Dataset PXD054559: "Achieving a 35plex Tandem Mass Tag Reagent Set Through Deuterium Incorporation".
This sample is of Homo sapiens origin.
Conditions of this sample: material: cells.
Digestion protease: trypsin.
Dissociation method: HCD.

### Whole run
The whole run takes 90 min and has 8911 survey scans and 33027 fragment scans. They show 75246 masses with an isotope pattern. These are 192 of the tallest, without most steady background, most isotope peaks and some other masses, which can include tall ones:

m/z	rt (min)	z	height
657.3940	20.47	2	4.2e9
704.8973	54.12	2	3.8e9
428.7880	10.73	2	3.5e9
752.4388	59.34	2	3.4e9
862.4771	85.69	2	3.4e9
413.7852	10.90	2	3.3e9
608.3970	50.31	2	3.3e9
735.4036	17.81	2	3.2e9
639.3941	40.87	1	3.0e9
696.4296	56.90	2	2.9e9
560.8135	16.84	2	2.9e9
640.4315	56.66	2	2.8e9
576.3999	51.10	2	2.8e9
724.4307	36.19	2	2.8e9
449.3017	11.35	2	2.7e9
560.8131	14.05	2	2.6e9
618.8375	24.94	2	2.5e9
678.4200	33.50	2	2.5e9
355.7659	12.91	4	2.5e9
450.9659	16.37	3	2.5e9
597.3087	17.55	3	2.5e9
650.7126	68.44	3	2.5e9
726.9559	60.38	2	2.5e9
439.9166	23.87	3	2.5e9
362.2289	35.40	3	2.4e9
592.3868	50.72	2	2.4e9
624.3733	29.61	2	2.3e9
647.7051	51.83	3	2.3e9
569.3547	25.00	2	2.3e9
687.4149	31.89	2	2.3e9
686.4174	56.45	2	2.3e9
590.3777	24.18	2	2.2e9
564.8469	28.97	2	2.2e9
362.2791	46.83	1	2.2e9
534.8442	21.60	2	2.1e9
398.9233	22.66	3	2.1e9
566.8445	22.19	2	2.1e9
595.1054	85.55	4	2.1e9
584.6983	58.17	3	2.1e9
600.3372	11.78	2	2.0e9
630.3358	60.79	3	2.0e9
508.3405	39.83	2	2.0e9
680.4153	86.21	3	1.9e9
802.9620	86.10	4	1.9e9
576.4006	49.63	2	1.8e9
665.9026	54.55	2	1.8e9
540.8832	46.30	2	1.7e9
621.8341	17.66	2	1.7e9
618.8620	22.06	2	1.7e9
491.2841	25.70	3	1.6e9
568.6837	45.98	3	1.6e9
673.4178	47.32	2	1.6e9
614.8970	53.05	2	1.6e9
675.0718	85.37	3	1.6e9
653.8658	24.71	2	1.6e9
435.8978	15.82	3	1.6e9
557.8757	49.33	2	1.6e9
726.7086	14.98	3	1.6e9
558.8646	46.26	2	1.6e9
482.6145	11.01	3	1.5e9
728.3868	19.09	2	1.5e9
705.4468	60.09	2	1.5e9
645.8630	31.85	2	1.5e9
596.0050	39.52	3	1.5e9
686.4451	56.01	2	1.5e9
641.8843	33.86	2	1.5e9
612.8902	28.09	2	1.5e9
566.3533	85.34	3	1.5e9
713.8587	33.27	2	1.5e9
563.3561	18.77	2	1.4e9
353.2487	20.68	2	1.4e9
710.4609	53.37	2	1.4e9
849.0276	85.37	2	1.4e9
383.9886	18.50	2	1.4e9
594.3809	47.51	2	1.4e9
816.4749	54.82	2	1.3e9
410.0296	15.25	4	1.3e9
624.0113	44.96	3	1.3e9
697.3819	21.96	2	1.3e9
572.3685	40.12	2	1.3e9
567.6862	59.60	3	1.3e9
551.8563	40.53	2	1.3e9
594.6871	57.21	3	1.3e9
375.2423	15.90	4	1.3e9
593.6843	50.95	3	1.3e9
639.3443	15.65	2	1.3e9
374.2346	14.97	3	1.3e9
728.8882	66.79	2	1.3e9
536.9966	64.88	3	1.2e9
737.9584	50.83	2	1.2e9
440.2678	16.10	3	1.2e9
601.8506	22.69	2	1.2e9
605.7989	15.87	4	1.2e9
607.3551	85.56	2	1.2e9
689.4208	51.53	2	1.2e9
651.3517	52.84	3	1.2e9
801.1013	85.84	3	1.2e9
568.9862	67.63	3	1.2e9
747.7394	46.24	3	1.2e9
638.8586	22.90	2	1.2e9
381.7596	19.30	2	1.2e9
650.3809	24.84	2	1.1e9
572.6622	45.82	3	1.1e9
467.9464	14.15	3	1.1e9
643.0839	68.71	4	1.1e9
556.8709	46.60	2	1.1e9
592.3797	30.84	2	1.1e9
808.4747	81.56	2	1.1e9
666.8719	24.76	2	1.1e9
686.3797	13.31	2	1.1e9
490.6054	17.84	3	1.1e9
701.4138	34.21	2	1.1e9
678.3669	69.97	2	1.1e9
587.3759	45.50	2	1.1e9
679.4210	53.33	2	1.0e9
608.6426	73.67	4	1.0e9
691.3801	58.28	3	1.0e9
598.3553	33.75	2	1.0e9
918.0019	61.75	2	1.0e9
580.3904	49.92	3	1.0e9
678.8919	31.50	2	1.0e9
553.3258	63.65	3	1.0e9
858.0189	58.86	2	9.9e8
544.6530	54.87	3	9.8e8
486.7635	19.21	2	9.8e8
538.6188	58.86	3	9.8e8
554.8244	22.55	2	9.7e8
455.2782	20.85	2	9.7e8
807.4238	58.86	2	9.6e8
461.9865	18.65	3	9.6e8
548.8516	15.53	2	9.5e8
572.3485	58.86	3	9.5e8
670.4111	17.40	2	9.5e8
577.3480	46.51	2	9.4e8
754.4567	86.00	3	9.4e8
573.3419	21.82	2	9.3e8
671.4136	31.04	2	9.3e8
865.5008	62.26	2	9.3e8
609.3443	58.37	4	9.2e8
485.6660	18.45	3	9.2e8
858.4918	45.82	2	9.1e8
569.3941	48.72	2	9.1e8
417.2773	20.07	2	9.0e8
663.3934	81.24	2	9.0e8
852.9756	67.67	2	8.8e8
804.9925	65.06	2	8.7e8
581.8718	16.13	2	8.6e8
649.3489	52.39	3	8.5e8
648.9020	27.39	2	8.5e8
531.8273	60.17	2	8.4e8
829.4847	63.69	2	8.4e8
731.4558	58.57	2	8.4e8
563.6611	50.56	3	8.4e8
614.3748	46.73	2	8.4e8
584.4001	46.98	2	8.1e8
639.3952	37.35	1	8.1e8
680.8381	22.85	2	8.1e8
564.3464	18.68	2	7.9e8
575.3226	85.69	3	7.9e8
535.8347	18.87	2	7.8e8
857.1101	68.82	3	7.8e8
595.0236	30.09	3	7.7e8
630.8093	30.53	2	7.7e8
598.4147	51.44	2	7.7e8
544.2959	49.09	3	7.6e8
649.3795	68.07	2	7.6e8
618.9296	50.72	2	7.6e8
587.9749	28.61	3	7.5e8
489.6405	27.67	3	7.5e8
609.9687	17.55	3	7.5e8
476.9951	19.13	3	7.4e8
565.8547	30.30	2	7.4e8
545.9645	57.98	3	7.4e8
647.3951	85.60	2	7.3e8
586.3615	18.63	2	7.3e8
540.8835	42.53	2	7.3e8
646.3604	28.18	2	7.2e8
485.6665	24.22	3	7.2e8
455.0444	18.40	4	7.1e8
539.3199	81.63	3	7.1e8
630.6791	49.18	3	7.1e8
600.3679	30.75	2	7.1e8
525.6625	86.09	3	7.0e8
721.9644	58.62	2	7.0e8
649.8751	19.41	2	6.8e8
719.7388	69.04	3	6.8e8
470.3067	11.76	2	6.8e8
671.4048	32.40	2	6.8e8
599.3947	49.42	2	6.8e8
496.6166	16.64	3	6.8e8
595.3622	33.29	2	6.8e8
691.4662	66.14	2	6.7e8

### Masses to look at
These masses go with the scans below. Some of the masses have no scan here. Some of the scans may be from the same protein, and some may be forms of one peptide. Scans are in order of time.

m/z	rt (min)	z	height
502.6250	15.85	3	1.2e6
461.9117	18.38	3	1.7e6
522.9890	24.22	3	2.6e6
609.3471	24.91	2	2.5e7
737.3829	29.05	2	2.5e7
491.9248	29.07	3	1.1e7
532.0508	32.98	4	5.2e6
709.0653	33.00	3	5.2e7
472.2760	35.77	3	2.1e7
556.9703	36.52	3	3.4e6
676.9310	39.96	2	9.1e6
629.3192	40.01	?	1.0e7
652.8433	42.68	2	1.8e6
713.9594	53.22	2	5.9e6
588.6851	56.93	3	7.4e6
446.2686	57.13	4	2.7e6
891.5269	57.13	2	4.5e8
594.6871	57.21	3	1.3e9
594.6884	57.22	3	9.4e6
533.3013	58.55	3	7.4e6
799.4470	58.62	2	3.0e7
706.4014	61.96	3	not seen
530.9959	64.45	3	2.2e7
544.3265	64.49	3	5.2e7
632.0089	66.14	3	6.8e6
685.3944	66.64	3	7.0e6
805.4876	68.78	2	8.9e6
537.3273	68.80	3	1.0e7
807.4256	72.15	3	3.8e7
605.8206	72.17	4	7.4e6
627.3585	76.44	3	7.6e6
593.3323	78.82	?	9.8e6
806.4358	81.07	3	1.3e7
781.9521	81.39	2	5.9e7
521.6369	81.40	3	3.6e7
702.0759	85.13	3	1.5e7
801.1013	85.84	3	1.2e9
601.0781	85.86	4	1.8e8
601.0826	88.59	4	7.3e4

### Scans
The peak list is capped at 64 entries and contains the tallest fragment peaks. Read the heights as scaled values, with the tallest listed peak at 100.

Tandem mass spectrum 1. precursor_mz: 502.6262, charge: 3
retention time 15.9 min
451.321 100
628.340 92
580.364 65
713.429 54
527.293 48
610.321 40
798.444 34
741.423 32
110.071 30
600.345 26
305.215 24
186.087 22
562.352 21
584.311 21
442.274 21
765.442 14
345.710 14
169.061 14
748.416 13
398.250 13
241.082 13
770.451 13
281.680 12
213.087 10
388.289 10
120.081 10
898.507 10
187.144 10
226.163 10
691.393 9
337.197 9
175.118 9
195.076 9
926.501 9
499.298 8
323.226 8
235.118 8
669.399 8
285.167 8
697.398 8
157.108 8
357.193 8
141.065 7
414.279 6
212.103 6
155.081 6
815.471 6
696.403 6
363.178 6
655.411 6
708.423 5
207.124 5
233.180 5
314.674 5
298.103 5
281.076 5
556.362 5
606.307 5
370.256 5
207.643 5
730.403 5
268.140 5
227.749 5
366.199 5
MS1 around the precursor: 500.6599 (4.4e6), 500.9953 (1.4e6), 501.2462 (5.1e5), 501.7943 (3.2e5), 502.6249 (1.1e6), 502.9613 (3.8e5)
Peptide matches:
1. RQLETLGQEK(+304.21) (prob. 0.99)
Source protein: Keratin, type II cytoskeletal 8 (KRT8, P05787) (or a close relative)
Peak labels: y1 = 451.321, y1^2+ = 226.163, y2 = 580.364, y3 = 708.423, y4 = 765.442, b2 = 285.167, b3 = 398.250, b4 = 527.293, b5 = 628.340, b5^2+ = 314.674, b6 = 741.423, b7 = 798.444, b8 = 926.501, y2-H2O = 562.352, y2-H2O^2+ = 281.680, y3-NH3 = 691.393, y3-H2O^2+ = 345.710, y4-NH3 = 748.416, b2-NH3 = 268.140, a3 = 370.256, a4 = 499.298, a5 = 600.345, a6 = 713.429, a7 = 770.451, a8 = 898.507, internal-GQ = 186.087, intact tag = 305.215

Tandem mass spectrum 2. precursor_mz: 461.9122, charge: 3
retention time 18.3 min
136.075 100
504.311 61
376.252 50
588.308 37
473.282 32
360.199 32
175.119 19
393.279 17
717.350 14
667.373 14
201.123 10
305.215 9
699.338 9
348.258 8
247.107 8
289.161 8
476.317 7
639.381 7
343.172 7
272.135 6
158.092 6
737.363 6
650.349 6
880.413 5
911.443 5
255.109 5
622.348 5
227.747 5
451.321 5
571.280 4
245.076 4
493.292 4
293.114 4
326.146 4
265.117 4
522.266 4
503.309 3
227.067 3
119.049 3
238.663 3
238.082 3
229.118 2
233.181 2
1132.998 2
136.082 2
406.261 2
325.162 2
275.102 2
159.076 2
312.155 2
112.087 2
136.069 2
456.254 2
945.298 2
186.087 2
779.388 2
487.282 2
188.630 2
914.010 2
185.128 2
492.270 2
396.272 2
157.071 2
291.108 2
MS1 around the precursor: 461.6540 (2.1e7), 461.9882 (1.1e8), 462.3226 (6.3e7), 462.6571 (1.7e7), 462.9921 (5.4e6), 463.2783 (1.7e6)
Peptide matches:
1. (+304.21)-AQYEDIANR (prob. 0.99)
Source protein: Keratin, type II cytoskeletal 8 (KRT8, P05787) (or a close relative)
Peak labels: y1 = 175.119, y2 = 289.161, y3 = 360.199, y4 = 473.282, y5 = 588.308, y6 = 717.350, y7 = 880.413, b1 = 376.252, b2 = 504.311, b3 = 667.373, b5 = 911.443, y1-NH3 = 158.092, y2-NH3 = 272.135, y3-NH3 = 343.172, y4-NH3 = 456.254, y5-NH3 = 571.280, y6-H2O = 699.338, b2-NH3 = 487.282, b3-NH3 = 650.349, b4-NH3 = 779.388, a1 = 348.258, a2 = 476.317, a3 = 639.381, internal-IA = 185.128, internal-AN = 186.087, internal-DI-CO = 201.123, internal-ED-H2O = 227.067, internal-DI = 229.118, internal-ED = 245.076, internal-YE-CO = 265.117, internal-YE-H2O = 275.102, internal-YE = 293.114, imm. R-NH3 = 112.087, imm. Y = 136.075, intact tag = 305.215

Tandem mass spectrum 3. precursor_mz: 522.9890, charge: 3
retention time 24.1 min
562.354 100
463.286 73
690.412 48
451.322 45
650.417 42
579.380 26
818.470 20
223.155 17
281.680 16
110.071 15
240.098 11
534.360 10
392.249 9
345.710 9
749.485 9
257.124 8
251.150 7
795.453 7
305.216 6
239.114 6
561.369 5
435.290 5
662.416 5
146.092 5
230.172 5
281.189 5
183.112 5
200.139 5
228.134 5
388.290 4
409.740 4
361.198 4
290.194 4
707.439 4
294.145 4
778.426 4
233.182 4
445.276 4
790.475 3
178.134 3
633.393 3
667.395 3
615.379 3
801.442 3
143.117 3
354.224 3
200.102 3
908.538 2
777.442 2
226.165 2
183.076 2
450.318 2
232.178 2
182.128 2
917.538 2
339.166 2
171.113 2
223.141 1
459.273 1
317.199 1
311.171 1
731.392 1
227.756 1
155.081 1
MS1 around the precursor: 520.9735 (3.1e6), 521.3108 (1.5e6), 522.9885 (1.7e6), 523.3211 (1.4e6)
Peptide matches:
1. (+304.21)-SAVQQVAQK(+304.21) (prob. 0.99)
Source protein: Zinc finger and BTB domain-containing protein 11 (ZBTB11, O95625)
Peak labels: y1 = 451.322, y1^2+ = 226.165, y2 = 579.380, y2^2+ = 290.194, y3 = 650.417, y4 = 749.485, b1 = 392.249, b2 = 463.286, b3 = 562.354, b4 = 690.412, b5 = 818.470, b6 = 917.538, y2-H2O = 561.369, y2-NH3^2+ = 281.680, y3-NH3 = 633.393, y3-NH3^2+ = 317.199, b2-H2O = 445.276, b5-NH3 = 801.442, a2 = 435.290, a3 = 534.360, a4 = 662.416, a5 = 790.475, internal-AV-CO = 143.117, internal-AV = 171.113, internal-AQ = 200.102, internal-VQ-CO = 200.139, internal-VQ = 228.134, internal-QQ = 257.124, intact tag = 305.216

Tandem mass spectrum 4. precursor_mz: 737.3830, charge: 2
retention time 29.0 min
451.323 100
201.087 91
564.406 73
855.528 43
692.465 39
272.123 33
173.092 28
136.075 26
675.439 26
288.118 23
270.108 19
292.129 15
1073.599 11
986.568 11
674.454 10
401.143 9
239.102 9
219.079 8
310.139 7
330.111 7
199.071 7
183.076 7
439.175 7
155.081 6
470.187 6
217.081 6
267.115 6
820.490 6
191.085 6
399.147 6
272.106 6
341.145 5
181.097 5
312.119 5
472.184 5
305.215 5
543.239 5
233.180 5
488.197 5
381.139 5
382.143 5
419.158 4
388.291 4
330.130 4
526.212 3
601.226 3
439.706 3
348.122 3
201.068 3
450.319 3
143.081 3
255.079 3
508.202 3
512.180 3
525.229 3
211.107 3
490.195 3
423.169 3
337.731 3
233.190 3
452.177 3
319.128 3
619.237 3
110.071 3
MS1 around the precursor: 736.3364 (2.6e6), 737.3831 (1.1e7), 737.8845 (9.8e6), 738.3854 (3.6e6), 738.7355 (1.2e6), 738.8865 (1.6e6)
Peptide matches:
1. AEAESMYQIK(+304.21) (prob. 0.99)
Source protein: Keratin, type II cytoskeletal 8 (KRT8, P05787) (or a close relative)
Peak labels: y1 = 451.323, y2 = 564.406, y3 = 692.465, y4 = 855.528, y5 = 986.568, y6 = 1073.599, b2 = 201.087, b3 = 272.123, b5 = 488.197, b6 = 619.237, y3-H2O = 674.454, y3-NH3 = 675.439, b2-H2O = 183.076, b5-H2O = 470.187, b6-H2O = 601.226, a2 = 173.092, internal-SM-CO = 191.085, internal-ES-H2O = 199.071, internal-SM-H2O = 201.068, internal-ES = 217.081, internal-SM = 219.079, internal-AES-H2O = 270.108, internal-AES = 288.118, internal-YQ = 292.129, internal-EAE-H2O = 312.119, internal-ESM-H2O = 330.111, internal-EAE = 330.130, internal-ESM = 348.122, internal-SMY = 382.143, internal-AESM = 419.158, internal-MYQ = 423.169, imm. Y = 136.075, intact tag = 305.215

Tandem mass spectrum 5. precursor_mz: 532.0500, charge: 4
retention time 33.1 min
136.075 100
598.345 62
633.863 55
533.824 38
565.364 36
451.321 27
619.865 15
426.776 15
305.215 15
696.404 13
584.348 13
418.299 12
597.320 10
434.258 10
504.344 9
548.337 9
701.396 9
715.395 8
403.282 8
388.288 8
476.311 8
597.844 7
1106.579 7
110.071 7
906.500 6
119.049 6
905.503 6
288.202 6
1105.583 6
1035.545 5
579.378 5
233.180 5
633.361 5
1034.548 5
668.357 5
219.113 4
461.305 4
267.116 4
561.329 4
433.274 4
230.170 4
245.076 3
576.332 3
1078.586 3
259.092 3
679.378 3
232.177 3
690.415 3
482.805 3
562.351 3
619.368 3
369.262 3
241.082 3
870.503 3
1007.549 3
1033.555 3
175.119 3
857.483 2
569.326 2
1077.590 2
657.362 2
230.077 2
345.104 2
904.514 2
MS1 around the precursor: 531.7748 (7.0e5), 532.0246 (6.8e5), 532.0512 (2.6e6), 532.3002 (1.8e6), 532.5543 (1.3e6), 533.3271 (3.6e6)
Peptide matches:
1. (+304.21)-K(+304.21)DVDEAYMNK(+304.21) (prob. 0.99)
Source protein: Keratin, type II cytoskeletal 8 (KRT8, P05787) (or a close relative)
Peak labels: y1 = 451.321, y2 = 565.364, y3 = 696.404, b1^2+ = 369.262, b2^2+ = 426.776, b3^2+ = 476.311, b4^2+ = 533.824, b5^2+ = 598.345, b6^2+ = 633.863, b7^2+ = 715.395, y2-NH3 = 548.337, y3-NH3 = 679.378, internal-DE = 245.076, imm. Y = 136.075, intact tag = 305.215

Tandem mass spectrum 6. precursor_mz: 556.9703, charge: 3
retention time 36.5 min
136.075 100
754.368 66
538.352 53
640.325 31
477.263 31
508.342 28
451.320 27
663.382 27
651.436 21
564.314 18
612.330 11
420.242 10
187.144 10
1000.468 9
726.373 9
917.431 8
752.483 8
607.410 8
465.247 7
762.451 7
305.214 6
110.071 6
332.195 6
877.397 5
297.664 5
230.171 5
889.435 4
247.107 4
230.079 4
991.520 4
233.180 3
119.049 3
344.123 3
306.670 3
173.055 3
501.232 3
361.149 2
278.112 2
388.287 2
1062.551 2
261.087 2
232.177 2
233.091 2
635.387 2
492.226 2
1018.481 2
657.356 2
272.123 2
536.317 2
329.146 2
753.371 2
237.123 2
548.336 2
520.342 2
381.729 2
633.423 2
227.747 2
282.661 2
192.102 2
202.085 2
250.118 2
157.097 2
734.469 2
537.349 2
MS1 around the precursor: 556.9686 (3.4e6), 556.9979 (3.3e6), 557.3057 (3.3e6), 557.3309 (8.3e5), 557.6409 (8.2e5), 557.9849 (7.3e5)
Peptide matches:
1. (+304.21)-DGYNYTLSK(+304.21) (prob. 0.90)
Source protein: Protein S100-A11 (S100A11, P31949)
Peak labels: y1 = 451.320, y2 = 538.352, y3 = 651.436, y4 = 752.483, b1 = 420.242, b2 = 477.263, b3 = 640.325, b4 = 754.368, b5 = 917.431, b6 = 1018.481, y2-H2O = 520.342, y3-H2O = 633.423, y4-H2O = 734.469, b6-H2O = 1000.468, a3 = 612.330, a4 = 726.373, a5 = 889.435, internal-YN-CO = 250.118, internal-YN = 278.112, imm. Y = 136.075, intact tag = 305.214

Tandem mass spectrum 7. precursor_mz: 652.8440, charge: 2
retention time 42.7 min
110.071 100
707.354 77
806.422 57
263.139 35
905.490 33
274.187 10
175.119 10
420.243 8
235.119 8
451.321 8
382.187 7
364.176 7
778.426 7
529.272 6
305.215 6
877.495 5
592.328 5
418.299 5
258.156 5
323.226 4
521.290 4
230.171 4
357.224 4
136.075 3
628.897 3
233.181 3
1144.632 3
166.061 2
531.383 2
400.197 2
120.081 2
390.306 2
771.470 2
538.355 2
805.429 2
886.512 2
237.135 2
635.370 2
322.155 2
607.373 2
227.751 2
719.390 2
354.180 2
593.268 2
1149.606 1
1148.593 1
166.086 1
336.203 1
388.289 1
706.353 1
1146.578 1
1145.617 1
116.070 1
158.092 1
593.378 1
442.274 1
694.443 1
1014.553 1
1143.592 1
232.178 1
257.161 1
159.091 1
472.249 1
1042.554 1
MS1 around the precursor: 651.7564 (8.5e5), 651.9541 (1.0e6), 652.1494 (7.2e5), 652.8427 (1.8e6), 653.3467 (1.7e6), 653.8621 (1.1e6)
Peptide matches:
1. (+304.21)-DTADVVHPF (prob. 0.99)
Source protein: HAUS augmin-like complex subunit 2 (HAUS2, Q9NVX0)
Peak labels: y1 = 166.086, y2 = 263.139, y3 = 400.197, b1 = 420.243, b2 = 521.290, b3 = 592.328, b4 = 707.354, b5 = 806.422, b6 = 905.490, b7 = 1042.554, y3-H2O = 382.187, a5 = 778.426, a6 = 877.495, a7 = 1014.553, internal-HP = 235.119, internal-VH = 237.135, internal-VVH = 336.203, imm. H = 110.071, imm. F = 120.081, intact tag = 305.215

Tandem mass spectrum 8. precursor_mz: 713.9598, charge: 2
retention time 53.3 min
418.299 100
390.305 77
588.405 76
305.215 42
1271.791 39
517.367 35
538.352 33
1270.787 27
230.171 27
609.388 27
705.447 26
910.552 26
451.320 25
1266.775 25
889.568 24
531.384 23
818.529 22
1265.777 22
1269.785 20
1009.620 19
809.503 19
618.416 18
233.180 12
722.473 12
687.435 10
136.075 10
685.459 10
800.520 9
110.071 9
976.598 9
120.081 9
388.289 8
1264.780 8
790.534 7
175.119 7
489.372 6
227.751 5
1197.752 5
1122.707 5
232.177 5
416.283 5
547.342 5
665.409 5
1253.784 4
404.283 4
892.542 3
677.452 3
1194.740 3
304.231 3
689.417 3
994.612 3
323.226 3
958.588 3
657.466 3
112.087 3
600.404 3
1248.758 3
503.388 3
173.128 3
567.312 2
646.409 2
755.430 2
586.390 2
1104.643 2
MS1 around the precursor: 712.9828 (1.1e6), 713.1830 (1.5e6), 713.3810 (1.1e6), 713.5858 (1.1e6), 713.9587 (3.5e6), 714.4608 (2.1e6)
Peptide matches:
1. (+304.21)-LVTSLASK(+304.21) (prob. 0.99)
Source protein: Exportin-2 (CSE1L, P55060)
Peak labels: y1 = 451.320, y2 = 538.352, y3 = 609.388, y4 = 722.473, y5 = 809.503, y6 = 910.552, y7 = 1009.620, b1 = 418.299, b2 = 517.367, b3 = 618.416, b4 = 705.447, b5 = 818.529, b6 = 889.568, b7 = 976.598, y6-H2O = 892.542, b3-H2O = 600.404, b4-H2O = 687.435, b5-H2O = 800.520, b7-H2O = 958.588, a1 = 390.305, a2 = 489.372, a4 = 677.452, a5 = 790.534, intact tag = 305.215

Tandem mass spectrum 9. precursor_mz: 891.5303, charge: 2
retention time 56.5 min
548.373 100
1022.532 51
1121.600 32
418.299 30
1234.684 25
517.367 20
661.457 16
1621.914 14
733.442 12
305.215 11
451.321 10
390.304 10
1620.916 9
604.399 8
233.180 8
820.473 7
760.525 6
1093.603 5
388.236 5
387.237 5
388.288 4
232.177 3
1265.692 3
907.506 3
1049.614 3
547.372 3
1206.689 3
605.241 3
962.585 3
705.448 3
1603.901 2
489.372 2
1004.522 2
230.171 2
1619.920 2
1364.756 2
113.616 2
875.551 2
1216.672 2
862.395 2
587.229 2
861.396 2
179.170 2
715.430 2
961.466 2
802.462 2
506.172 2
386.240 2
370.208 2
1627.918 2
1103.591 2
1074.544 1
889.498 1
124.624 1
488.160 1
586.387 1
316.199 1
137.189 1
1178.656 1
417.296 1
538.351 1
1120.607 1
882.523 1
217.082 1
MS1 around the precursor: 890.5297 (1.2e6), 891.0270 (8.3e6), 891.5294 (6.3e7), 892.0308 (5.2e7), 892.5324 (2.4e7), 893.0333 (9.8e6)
Peptide matches:
1. (+304.21)-LVSESSDVLPK(+304.21) (prob. 0.99)
Source protein: Keratin, type II cytoskeletal 8 (KRT8, P05787) (or a close relative)
Peak labels: y1 = 451.321, y2 = 548.373, y3 = 661.457, y4 = 760.525, y5 = 875.551, y6 = 962.585, y7 = 1049.614, y8 = 1178.656, y9 = 1265.692, y10 = 1364.756, b1 = 418.299, b2 = 517.367, b3 = 604.399, b4 = 733.442, b5 = 820.473, b6 = 907.506, b7 = 1022.532, b8 = 1121.600, b9 = 1234.684, b3-H2O = 586.387, b4-H2O = 715.430, b5-H2O = 802.462, b6-H2O = 889.498, b7-H2O = 1004.522, b8-H2O = 1103.591, b9-H2O = 1216.672, a1 = 390.304, a2 = 489.372, a4 = 705.448, a8 = 1093.603, a9 = 1206.689, prec-H2O^2+ = 882.523, internal-SE = 217.082, intact tag = 305.215

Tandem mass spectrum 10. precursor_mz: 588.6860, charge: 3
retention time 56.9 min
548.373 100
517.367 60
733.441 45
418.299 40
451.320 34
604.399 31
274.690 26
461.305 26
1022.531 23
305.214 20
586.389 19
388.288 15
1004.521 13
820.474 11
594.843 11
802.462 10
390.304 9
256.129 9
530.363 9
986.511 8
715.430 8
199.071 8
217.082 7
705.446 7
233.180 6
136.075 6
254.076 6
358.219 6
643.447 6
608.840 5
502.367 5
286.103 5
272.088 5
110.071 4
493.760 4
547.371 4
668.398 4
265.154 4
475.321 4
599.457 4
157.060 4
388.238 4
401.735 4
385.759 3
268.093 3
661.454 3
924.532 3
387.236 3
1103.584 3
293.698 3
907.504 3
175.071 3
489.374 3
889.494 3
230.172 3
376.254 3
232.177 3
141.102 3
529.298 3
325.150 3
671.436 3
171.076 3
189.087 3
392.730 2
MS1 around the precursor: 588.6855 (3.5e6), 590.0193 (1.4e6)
Peptide matches: no peptide assigned

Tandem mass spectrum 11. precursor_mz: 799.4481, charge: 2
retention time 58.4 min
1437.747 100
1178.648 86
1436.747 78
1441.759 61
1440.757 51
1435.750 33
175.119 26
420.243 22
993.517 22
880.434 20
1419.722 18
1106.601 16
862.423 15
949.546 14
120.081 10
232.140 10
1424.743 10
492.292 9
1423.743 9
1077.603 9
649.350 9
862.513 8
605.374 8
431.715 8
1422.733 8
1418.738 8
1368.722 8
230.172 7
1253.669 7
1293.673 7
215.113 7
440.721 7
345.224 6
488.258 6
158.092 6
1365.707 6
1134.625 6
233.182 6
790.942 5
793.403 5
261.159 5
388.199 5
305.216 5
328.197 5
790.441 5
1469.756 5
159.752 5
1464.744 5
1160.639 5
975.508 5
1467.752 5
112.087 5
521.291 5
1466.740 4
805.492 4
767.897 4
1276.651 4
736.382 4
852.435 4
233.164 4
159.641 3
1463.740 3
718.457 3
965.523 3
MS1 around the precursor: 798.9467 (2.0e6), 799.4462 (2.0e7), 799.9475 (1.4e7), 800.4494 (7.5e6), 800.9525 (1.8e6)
Peptide matches:
1. (+304.21)-DTQSGSLLFIGR (prob. 0.99)
Source protein: Serpin H1 (SERPINH1, P50454)
Peak labels: y1 = 175.119, y2 = 232.140, y3 = 345.224, y4 = 492.292, y5 = 605.374, y6 = 718.457, y7 = 805.492, y8 = 862.513, y9 = 949.546, y10 = 1077.603, y11 = 1178.648, b1 = 420.243, b2 = 521.291, b3 = 649.350, b4 = 736.382, b5 = 793.403, b6 = 880.434, b7 = 993.517, b8 = 1106.601, b9 = 1253.669, y1-NH3 = 158.092, y2-NH3 = 215.113, y3-NH3 = 328.197, y11-H2O = 1160.639, b6-H2O = 862.423, b7-H2O = 975.508, a6 = 852.435, a7 = 965.523, prec-H2O^2+ = 790.441, internal-LF-CO = 233.164, internal-LF = 261.159, imm. R-NH3 = 112.087, imm. F = 120.081, intact tag = 305.216, prec-H2O^2+ isotope = 790.942

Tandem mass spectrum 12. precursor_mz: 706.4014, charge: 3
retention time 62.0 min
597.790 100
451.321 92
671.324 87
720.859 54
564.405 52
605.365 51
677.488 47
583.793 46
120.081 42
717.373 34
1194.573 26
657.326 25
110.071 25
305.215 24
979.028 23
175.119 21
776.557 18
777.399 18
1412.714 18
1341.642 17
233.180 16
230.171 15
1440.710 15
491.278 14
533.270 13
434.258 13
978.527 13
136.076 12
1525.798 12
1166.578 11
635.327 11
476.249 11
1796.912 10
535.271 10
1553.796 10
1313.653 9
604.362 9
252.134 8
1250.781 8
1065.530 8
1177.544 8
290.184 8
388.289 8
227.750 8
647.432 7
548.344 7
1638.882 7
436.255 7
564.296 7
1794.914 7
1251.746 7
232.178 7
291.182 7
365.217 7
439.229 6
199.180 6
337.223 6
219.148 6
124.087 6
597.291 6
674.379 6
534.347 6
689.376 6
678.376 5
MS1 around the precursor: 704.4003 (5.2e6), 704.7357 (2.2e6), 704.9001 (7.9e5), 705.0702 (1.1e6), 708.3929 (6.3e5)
Peptide matches:
1. (+304.21)-RTEMENEFVLIK(+304.21) (prob. 0.99)
Source protein: Keratin, type II cytoskeletal 8 (KRT8, P05787) (or a close relative)
Peak labels: y1 = 451.321, y2 = 564.405, y3 = 677.488, y4 = 776.557, b5^2+ = 476.249, b6 = 1065.530, b6^2+ = 533.270, b7 = 1194.573, b7^2+ = 597.790, b8 = 1341.642, b8^2+ = 671.324, b9 = 1440.710, b9^2+ = 720.859, b10 = 1553.796, b10^2+ = 777.399, y11-H2O = 1638.882, b3-NH3 = 674.379, b7-NH3 = 1177.544, a7 = 1166.578, a8 = 1313.653, a9 = 1412.714, a10 = 1525.798, imm. F = 120.081, intact tag = 305.215

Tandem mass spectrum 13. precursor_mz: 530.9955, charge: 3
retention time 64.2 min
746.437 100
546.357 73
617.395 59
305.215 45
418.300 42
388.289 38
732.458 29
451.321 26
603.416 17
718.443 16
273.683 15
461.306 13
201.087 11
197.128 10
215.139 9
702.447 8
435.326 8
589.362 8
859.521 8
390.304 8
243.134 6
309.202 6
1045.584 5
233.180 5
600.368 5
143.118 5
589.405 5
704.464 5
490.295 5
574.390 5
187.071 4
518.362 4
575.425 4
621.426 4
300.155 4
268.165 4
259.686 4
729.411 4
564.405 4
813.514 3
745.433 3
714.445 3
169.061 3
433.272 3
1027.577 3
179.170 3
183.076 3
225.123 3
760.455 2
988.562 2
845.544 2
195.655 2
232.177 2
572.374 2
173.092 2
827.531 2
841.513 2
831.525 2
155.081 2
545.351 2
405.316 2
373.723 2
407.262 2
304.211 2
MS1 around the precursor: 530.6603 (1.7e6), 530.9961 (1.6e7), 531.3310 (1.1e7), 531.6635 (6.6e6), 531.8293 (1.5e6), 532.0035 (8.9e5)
Peptide matches:
1. (+304.21)-LQAEIE(-18.01)GLK(+304.21) (prob. 0.80)
Source protein: Keratin, type II cytoskeletal 8 (KRT8, P05787) (or a close relative), if the peptide is right
Peak labels: y1 = 451.321, y2 = 564.405, y3 = 621.426, y4 = 732.458, y5 = 845.544, b1 = 418.300, b2 = 546.357, b3 = 617.395, b4 = 746.437, b5 = 859.521, b7 = 1027.577, y3-H2O = 603.416, y4-H2O = 714.445, y5-H2O = 827.531, b3-NH3 = 600.368, b4-NH3 = 729.411, b5-H2O = 841.513, a1 = 390.304, a2 = 518.362, a3 = 589.405, a4 = 718.443, a5 = 831.525, internal-E(-18.01)G = 169.061, internal-AE-CO = 173.092, internal-AE-H2O = 183.076, internal-IE(-18.01)-CO = 197.128, internal-AE = 201.087, internal-EI-CO = 215.139, internal-IE(-18.01) = 225.123, internal-EI = 243.134, intact tag = 305.215

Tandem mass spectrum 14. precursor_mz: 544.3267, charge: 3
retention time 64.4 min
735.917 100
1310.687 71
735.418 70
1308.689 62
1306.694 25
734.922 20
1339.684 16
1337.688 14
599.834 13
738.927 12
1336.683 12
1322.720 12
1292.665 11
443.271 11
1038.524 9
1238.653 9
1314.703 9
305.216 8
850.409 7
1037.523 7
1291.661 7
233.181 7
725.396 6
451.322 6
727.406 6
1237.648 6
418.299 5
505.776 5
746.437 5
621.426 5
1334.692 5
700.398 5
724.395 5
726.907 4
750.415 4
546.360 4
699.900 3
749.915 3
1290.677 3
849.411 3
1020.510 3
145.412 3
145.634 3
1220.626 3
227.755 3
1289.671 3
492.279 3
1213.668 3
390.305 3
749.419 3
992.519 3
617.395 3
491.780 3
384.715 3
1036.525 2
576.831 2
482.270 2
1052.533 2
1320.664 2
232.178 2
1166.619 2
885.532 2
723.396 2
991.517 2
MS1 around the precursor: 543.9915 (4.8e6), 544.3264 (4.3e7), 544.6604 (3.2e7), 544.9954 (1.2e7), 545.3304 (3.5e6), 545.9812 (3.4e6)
Peptide matches:
1. (+304.21)-LQAEIEGLK(+304.21) and a sodium ion in place of a proton (+21.982 Da), position not fixed by the fragments (prob. 0.40)
Source protein: Keratin, type II cytoskeletal 8 (KRT8, P05787) (or a close relative), if the peptide is right
Peak labels: y1 = 451.322, y3 = 621.426, y5 = 885.532, y5^2+ = 443.271, y8 = 1213.668, b1 = 418.299, b2 = 546.360, b3 = 617.395, b4 = 746.437, a1 = 390.305, intact tag = 305.216

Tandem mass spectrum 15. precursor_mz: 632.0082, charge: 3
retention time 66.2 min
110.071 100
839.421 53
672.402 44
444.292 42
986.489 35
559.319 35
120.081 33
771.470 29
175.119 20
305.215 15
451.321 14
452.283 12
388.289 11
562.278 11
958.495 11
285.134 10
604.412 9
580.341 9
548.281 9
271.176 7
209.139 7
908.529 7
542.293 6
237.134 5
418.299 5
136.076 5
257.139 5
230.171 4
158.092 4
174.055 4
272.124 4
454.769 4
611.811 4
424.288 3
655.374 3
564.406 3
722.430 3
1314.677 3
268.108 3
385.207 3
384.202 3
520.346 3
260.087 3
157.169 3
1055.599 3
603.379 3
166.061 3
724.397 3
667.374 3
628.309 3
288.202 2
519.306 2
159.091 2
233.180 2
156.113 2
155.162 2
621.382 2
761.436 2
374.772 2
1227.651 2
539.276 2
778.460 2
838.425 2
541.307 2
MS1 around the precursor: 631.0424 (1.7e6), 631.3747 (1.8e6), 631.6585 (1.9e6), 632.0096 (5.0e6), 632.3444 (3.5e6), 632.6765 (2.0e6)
Peptide matches:
1. (+304.21)-FQSGDFHVIN(+0.98)GVLR (prob. 0.99)
Source protein: Exportin-2 (CSE1L, P55060)
Peak labels: y1 = 175.119, y2 = 288.202, y4 = 444.292, y5 = 559.319, y6 = 672.402, y7 = 771.470, y8 = 908.529, y8^2+ = 454.769, y9 = 1055.599, y11 = 1227.651, y12 = 1314.677, b1 = 452.283, b2 = 580.341, b3 = 667.374, b4 = 724.397, b5 = 839.421, b6 = 986.489, b7^2+ = 562.278, b8^2+ = 611.811, y1-NH3 = 158.092, y2-NH3 = 271.176, y5-NH3 = 542.293, y6-NH3 = 655.374, a1 = 424.288, a6 = 958.495, internal-HV-CO = 209.139, internal-HV = 237.134, internal-FH-CO = 257.139, internal-SGD = 260.087, internal-N(+0.98)GV = 272.124, internal-FH = 285.134, internal-FHV = 384.202, internal-VIN(+0.98)G = 385.207, imm. H = 110.071, imm. F = 120.081, intact tag = 305.215

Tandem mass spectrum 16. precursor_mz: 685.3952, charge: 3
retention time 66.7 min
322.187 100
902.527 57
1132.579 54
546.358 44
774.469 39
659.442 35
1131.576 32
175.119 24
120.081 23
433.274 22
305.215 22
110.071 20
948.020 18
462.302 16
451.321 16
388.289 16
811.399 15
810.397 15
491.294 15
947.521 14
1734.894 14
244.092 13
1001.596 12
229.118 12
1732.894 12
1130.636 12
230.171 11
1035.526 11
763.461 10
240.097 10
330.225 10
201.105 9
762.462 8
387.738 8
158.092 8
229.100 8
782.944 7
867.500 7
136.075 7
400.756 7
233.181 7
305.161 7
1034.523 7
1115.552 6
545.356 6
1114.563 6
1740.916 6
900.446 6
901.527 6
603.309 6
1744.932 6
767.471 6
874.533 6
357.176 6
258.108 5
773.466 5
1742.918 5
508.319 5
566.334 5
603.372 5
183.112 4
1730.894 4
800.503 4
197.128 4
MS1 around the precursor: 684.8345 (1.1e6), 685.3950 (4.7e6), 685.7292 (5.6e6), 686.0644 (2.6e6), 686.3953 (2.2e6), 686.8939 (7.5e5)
Peptide matches:
1. (+304.21)-WK(+304.21)PPSLNSVDFR (prob. 0.90)
Source protein: mRNA-capping enzyme (RNGTT, O60942)
Peak labels: y1 = 175.119, y2 = 322.187, y9 = 1034.523, y10 = 1131.576, b1 = 491.294, b2^2+ = 462.302, y1-NH3 = 158.092, y2-NH3 = 305.161, y10-NH3 = 1114.563, imm. F = 120.081, intact tag = 305.215

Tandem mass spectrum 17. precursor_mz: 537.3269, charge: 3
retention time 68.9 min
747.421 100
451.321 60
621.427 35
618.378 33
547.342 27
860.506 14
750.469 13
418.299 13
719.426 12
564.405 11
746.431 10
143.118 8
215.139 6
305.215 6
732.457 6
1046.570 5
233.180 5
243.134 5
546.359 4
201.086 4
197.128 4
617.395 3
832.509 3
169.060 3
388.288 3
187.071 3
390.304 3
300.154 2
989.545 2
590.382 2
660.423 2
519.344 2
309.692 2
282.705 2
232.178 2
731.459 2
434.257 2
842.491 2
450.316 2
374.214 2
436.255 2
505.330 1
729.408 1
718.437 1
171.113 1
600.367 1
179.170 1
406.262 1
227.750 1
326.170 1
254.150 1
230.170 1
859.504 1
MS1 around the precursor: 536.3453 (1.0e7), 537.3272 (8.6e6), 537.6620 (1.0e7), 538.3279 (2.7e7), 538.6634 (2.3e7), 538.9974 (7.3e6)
Peptide matches:
1. (+304.21)-LQ(+0.98)AEIEGLK(+304.21) (prob. 0.98)
Source protein: Keratin, type II cytoskeletal 8 (KRT8, P05787) (or a close relative)
Peak labels: y1 = 451.321, y2 = 564.405, y2^2+ = 282.705, y3 = 621.427, y4 = 750.469, b1 = 418.299, b2 = 547.342, b3 = 618.378, b4 = 747.421, b5 = 860.506, b6 = 989.545, b7 = 1046.570, y4-H2O = 732.457, b3-H2O = 600.367, b4-H2O = 729.408, b5-H2O = 842.491, a1 = 390.304, a2 = 519.344, a3 = 590.382, a4 = 719.426, a5 = 832.509, internal-GL-CO = 143.118, internal-EG-H2O = 169.060, internal-GL = 171.113, internal-EG = 187.071, internal-Q(+0.98)A = 201.086, internal-EI-CO = 215.139, internal-EI = 243.134, internal-IEG = 300.154, intact tag = 305.215

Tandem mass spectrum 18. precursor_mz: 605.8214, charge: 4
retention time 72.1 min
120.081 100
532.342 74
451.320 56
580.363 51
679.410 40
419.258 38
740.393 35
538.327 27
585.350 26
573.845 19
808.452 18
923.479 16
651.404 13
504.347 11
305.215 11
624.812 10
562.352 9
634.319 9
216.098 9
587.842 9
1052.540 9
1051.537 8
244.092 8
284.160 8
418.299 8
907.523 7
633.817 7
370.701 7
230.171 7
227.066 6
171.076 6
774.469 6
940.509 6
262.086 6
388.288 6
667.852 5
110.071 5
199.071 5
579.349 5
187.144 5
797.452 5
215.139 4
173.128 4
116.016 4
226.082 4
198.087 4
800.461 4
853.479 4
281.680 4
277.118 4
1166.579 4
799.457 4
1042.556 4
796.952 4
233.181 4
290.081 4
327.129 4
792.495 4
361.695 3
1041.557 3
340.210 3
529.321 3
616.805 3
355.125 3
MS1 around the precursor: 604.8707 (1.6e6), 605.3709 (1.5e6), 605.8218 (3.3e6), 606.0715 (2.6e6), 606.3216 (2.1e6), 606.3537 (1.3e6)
Peptide matches:
1. (+304.21)-NLFEDQNTLTSIC(+57.02)EK(+304.21) (prob. 0.99)
Source protein: Exportin-2 (CSE1L, P55060)
Peak labels: y1 = 451.320, y2 = 580.363, y3 = 740.393, y3^2+ = 370.701, y4 = 853.479, y5 = 940.509, y6 = 1041.557, b1 = 419.258, b2 = 532.342, b3 = 679.410, b4 = 808.452, b5 = 923.479, b6 = 1051.537, y2-H2O = 562.352, y2-H2O^2+ = 281.680, y3-H2O^2+ = 361.695, a2 = 504.347, internal-TL-CO = 187.144, internal-NT-H2O = 198.087, internal-TL = 215.139, internal-NT = 216.098, internal-DQ = 244.092, internal-C(+57.02)E-CO = 262.086, internal-FE = 277.118, internal-C(+57.02)E = 290.081, imm. F = 120.081, intact tag = 305.215, y6 isotope = 1042.556, b6 isotope = 1052.540

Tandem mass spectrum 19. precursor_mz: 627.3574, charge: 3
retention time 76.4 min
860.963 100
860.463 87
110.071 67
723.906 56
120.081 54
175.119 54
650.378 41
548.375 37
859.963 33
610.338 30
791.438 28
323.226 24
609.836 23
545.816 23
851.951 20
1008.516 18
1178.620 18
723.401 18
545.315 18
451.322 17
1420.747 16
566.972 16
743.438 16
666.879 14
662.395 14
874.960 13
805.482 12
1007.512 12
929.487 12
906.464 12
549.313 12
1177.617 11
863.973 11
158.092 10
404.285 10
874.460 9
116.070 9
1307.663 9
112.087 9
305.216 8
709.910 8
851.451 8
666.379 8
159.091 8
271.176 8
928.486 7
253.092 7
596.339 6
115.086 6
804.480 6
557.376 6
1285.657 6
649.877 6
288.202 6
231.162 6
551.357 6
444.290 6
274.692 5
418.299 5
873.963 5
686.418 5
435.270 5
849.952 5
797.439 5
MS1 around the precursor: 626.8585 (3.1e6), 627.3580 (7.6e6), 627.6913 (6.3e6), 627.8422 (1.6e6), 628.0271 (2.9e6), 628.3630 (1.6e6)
Peptide matches:
1. (+304.21)-RLEGLTDEINFLR (prob. 0.99)
Source protein: Keratin, type II cytoskeletal 8 (KRT8, P05787) (or a close relative)
Peak labels: y1 = 175.119, y2 = 288.202, y3 = 435.270, y4 = 549.313, y5 = 662.395, y6 = 791.438, y7 = 906.464, y8 = 1007.512, y10 = 1177.617, b1^2+ = 231.162, b7^2+ = 545.315, b8^2+ = 609.836, b9^2+ = 666.379, b10^2+ = 723.401, y1-NH3 = 158.092, y2-NH3 = 271.176, b2-NH3 = 557.376, b3-NH3 = 686.418, b4-NH3 = 743.438, imm. R-NH3 = 112.087, imm. F = 120.081, intact tag = 305.216, b7^2+ isotope = 545.816, b8^2+ isotope = 610.338

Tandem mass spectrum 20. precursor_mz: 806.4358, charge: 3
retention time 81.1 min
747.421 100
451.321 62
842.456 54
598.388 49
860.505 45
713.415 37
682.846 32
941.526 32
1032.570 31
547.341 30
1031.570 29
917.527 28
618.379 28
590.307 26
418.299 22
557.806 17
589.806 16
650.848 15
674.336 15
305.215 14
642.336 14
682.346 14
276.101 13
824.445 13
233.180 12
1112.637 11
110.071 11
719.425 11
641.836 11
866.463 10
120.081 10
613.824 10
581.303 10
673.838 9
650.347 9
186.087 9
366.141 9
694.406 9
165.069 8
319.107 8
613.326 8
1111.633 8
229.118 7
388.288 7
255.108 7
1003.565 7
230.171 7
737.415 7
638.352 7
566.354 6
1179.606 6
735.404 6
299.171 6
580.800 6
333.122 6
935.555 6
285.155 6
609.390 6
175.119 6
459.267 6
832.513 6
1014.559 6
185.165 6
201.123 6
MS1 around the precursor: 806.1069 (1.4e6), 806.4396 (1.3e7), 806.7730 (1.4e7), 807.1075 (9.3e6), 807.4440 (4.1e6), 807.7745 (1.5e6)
Peptide matches:
1. (+304.21)-LEAELGNM(+15.99)QGLVEDFK(+304.21) (prob. 0.99)
Source protein: Keratin, type II cytoskeletal 8 (KRT8, P05787) (or a close relative)
Peak labels: y1 = 451.321, y2 = 598.388, y3 = 713.415, y4 = 842.456, y5 = 941.526, y7 = 1111.633, b1 = 418.299, b2 = 547.341, b3 = 618.379, b4 = 747.421, b5 = 860.505, b6 = 917.527, b7 = 1031.570, y4-H2O = 824.445, a4 = 719.425, a5 = 832.513, internal-QG = 186.087, internal-VE-CO = 201.123, internal-VE = 229.118, internal-M(+15.99)Q = 276.101, internal-LGN = 285.155, internal-QGL = 299.171, internal-GNM(+15.99) = 319.107, internal-M(+15.99)QG = 333.122, imm. F = 120.081, intact tag = 305.215, b7 isotope = 1032.570

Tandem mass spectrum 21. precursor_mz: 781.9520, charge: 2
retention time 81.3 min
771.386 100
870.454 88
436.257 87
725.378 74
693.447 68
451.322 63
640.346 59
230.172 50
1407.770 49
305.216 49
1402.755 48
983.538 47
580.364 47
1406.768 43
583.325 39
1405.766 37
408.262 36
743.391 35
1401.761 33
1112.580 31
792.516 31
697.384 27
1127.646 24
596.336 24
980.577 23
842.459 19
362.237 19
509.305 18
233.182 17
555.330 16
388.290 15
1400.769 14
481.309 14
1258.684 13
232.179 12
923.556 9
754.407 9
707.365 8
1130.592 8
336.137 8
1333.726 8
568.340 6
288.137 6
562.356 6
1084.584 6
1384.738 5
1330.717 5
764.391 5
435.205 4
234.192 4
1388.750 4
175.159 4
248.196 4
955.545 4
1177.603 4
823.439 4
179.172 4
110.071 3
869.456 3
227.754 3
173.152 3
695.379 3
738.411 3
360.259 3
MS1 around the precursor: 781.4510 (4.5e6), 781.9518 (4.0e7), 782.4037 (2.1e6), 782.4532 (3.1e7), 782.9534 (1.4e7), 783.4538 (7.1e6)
Peptide matches:
1. (+304.21)-MFGMVLEK(+304.21) (prob. 0.99)
Source protein: Exportin-2 (CSE1L, P55060)
Peak labels: y1 = 451.322, y2 = 580.364, y3 = 693.447, y4 = 792.516, y5 = 923.556, y6 = 980.577, y7 = 1127.646, b1 = 436.257, b2 = 583.325, b3 = 640.346, b4 = 771.386, b5 = 870.454, b6 = 983.538, b7 = 1112.580, y2-H2O = 562.356, a1 = 408.262, a2 = 555.330, a4 = 743.391, a5 = 842.459, a6 = 955.545, a7 = 1084.584, internal-GMV = 288.137, internal-FGM = 336.137, internal-FGMV = 435.205, intact tag = 305.216

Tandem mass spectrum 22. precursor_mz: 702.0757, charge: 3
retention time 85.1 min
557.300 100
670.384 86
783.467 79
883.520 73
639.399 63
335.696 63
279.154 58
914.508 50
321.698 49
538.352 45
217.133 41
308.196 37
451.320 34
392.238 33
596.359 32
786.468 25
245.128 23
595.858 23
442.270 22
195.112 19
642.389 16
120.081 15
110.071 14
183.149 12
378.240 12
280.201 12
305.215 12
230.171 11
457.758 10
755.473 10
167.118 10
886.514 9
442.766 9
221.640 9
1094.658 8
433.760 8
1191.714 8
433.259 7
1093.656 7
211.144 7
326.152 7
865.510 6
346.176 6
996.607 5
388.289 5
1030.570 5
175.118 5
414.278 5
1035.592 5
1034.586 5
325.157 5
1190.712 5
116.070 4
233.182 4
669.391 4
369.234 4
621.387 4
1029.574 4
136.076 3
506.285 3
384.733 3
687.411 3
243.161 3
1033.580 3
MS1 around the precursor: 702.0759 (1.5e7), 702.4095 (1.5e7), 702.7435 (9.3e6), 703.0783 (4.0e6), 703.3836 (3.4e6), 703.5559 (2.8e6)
Peptide matches:
1. (+304.21)-HDIIMPPLPFTSK(+304.21) (prob. 0.99)
Source protein: HAUS augmin-like complex subunit 2 (HAUS2, Q9NVX0)
Peak labels: y1 = 451.320, y2 = 538.352, y3 = 639.399, y4 = 786.468, y5 = 883.520, y6 = 996.607, y7 = 1093.656, y8 = 1190.712, y8^2+ = 595.858, b1 = 442.270, b1^2+ = 221.640, b2 = 557.300, b2^2+ = 279.154, b3 = 670.384, b3^2+ = 335.696, b4 = 783.467, b4^2+ = 392.238, b5 = 914.508, b5^2+ = 457.758, b6^2+ = 506.285, y3-H2O = 621.387, y4-H2O^2+ = 384.733, y5-H2O = 865.510, y5-H2O^2+ = 433.259, a1 = 414.278, a3 = 642.389, a4 = 755.473, a5 = 886.514, internal-PP-CO = 167.118, internal-PL-CO = 183.149, internal-PP = 195.112, internal-PL = 211.144, internal-PF-CO = 217.133, internal-PF = 245.128, internal-PPL = 308.196, internal-MPP = 326.152, internal-PFT = 346.176, imm. H = 110.071, imm. F = 120.081, intact tag = 305.215, y5-H2O^2+ isotope = 433.760, y8^2+ isotope = 596.359, y7 isotope = 1094.658

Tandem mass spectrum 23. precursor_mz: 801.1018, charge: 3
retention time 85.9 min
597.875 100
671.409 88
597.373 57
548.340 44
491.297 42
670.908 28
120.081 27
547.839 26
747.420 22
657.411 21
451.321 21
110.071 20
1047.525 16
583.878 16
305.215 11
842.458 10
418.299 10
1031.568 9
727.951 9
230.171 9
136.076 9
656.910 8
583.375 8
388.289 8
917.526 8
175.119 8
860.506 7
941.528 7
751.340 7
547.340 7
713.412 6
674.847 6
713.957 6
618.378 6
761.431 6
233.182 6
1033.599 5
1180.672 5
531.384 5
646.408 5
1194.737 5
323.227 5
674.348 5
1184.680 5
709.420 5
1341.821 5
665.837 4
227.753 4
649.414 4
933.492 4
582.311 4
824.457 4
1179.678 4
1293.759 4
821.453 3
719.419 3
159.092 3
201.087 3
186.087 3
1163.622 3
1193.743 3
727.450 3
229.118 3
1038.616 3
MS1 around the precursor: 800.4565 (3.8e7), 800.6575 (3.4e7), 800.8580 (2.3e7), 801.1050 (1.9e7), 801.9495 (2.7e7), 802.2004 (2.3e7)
Relative to scan 20, the neutral mass is about 16.00 Da lighter. Recurring here: that scan's b4, b5, b6, b7, y1, y3, y4 and y5.
Peptide matches:
1. (+304.21)-LEAELGNMQGLVEDFK(+304.21) (prob. 0.99)
Source protein: Keratin, type II cytoskeletal 8 (KRT8, P05787) (or a close relative)
Peak labels: y1 = 451.321, y3 = 713.412, y4 = 842.458, y5 = 941.528, b1 = 418.299, b2 = 547.340, b3 = 618.378, b4 = 747.420, b5 = 860.506, b6 = 917.526, b7 = 1031.568, imm. F = 120.081, intact tag = 305.215

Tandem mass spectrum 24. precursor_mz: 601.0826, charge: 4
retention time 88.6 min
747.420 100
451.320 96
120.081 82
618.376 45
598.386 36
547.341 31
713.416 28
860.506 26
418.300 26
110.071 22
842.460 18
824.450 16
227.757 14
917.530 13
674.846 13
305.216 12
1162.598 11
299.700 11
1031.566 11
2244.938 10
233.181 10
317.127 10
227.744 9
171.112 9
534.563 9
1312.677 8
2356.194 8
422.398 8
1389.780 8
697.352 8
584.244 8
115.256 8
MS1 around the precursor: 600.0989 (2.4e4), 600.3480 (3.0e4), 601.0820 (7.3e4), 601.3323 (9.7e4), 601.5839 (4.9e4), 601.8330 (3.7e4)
Same neutral mass as scan 23, in a different charge state, but 3 min later. Recurring here: that scan's b3, b4, b5, b6, b7, y1, y3 and y4.
Peptide matches:
1. (+304.21)-LEAELGNMQGLVEDFK(+304.21) (prob. 0.90)
Source protein: Keratin, type II cytoskeletal 8 (KRT8, P05787) (or a close relative)
Peak labels: y1 = 451.320, y2 = 598.386, y2^2+ = 299.700, y3 = 713.416, y4 = 842.460, b1 = 418.300, b2 = 547.341, b3 = 618.376, b4 = 747.420, b5 = 860.506, b6 = 917.530, b7 = 1031.566, b8 = 1162.598, y4-H2O = 824.450, internal-LG = 171.112, internal-MQG = 317.127, imm. F = 120.081, intact tag = 305.216

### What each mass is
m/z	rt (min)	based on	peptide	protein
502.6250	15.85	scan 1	RQLETLGQEK(+304.21)	KRT8 (or a close relative)
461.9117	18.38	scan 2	(+304.21)-AQYEDIANR	KRT8 (or a close relative)
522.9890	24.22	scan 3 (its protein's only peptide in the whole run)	(+304.21)-SAVQQVAQK(+304.21)	ZBTB11 (rests on one peptide)
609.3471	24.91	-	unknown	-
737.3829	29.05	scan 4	AEAESMYQIK(+304.21)	KRT8 (or a close relative)
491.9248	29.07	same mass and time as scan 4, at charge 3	AEAESMYQIK(+304.21)	KRT8 (or a close relative)
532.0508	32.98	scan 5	(+304.21)-K(+304.21)DVDEAYMNK(+304.21)	KRT8 (or a close relative)
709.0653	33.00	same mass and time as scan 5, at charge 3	(+304.21)-K(+304.21)DVDEAYMNK(+304.21)	KRT8 (or a close relative)
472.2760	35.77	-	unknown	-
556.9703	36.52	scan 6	(+304.21)-DGYNYTLSK(+304.21)	S100A11
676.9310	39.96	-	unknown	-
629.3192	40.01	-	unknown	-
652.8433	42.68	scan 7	(+304.21)-DTADVVHPF	HAUS2
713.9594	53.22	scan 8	(+304.21)-LVTSLASK(+304.21)	CSE1L
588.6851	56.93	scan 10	unknown	-
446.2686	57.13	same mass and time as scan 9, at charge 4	(+304.21)-LVSESSDVLPK(+304.21)	KRT8 (or a close relative)
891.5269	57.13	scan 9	(+304.21)-LVSESSDVLPK(+304.21)	KRT8 (or a close relative)
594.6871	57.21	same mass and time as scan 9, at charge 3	(+304.21)-LVSESSDVLPK(+304.21)	KRT8 (or a close relative)
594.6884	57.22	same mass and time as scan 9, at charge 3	(+304.21)-LVSESSDVLPK(+304.21)	KRT8 (or a close relative)
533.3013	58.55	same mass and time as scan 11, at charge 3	(+304.21)-DTQSGSLLFIGR	SERPINH1
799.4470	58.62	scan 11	(+304.21)-DTQSGSLLFIGR	SERPINH1
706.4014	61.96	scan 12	(+304.21)-RTEMENEFVLIK(+304.21)	KRT8 (or a close relative)
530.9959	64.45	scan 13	(+304.21)-LQAEIE(-18.01)GLK(+304.21) (uncertain)	KRT8 (or a close relative), if the peptide is right
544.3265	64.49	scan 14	(+304.21)-LQAEIEGLK(+304.21) and a sodium ion in place of a proton (+21.982 Da), position not fixed by the fragments (only a guess)	KRT8 (or a close relative), if the peptide is right
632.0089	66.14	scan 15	(+304.21)-FQSGDFHVIN(+0.98)GVLR	CSE1L
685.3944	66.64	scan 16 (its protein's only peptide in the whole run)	(+304.21)-WK(+304.21)PPSLNSVDFR	RNGTT (rests on one peptide)
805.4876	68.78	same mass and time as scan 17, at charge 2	(+304.21)-LQ(+0.98)AEIEGLK(+304.21)	KRT8 (or a close relative)
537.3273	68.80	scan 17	(+304.21)-LQ(+0.98)AEIEGLK(+304.21)	KRT8 (or a close relative)
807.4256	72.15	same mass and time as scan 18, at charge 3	(+304.21)-NLFEDQNTLTSIC(+57.02)EK(+304.21)	CSE1L
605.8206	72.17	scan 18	(+304.21)-NLFEDQNTLTSIC(+57.02)EK(+304.21)	CSE1L
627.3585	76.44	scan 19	(+304.21)-RLEGLTDEINFLR	KRT8 (or a close relative)
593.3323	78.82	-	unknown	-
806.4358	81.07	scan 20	(+304.21)-LEAELGNM(+15.99)QGLVEDFK(+304.21)	KRT8 (or a close relative)
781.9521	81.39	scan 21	(+304.21)-MFGMVLEK(+304.21)	CSE1L
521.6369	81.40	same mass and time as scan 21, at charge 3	(+304.21)-MFGMVLEK(+304.21)	CSE1L
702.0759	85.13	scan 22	(+304.21)-HDIIMPPLPFTSK(+304.21)	HAUS2
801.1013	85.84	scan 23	(+304.21)-LEAELGNMQGLVEDFK(+304.21)	KRT8 (or a close relative)
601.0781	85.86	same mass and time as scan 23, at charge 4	(+304.21)-LEAELGNMQGLVEDFK(+304.21)	KRT8 (or a close relative)
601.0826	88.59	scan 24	(+304.21)-LEAELGNMQGLVEDFK(+304.21)	KRT8 (or a close relative)

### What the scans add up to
- Scans 1, 2, 4, 5, 9, 12, 17, 19, 20, 23 and 24: 9 peptides of Keratin, type II cytoskeletal 8 (KRT8, P05787). These scans cover residues 149-158, 161-176, 186-207, 213-225, 265-273, 276-285, 317-325 and 473-483 of its 483 residues. 1 of the peptides could also come from a close relative. Scans 13 and 14 may belong here too.
- Scans 7 and 22: 2 peptides of HAUS augmin-like complex subunit 2 (HAUS2, Q9NVX0). These scans cover residues 75-83 and 214-226 of its 235 residues.
- Scans 8, 15, 18 and 21: 4 peptides of Exportin-2 (CSE1L, P55060). These scans cover residues 138-151, 332-346, 433-440 and 817-824 of its 971 residues.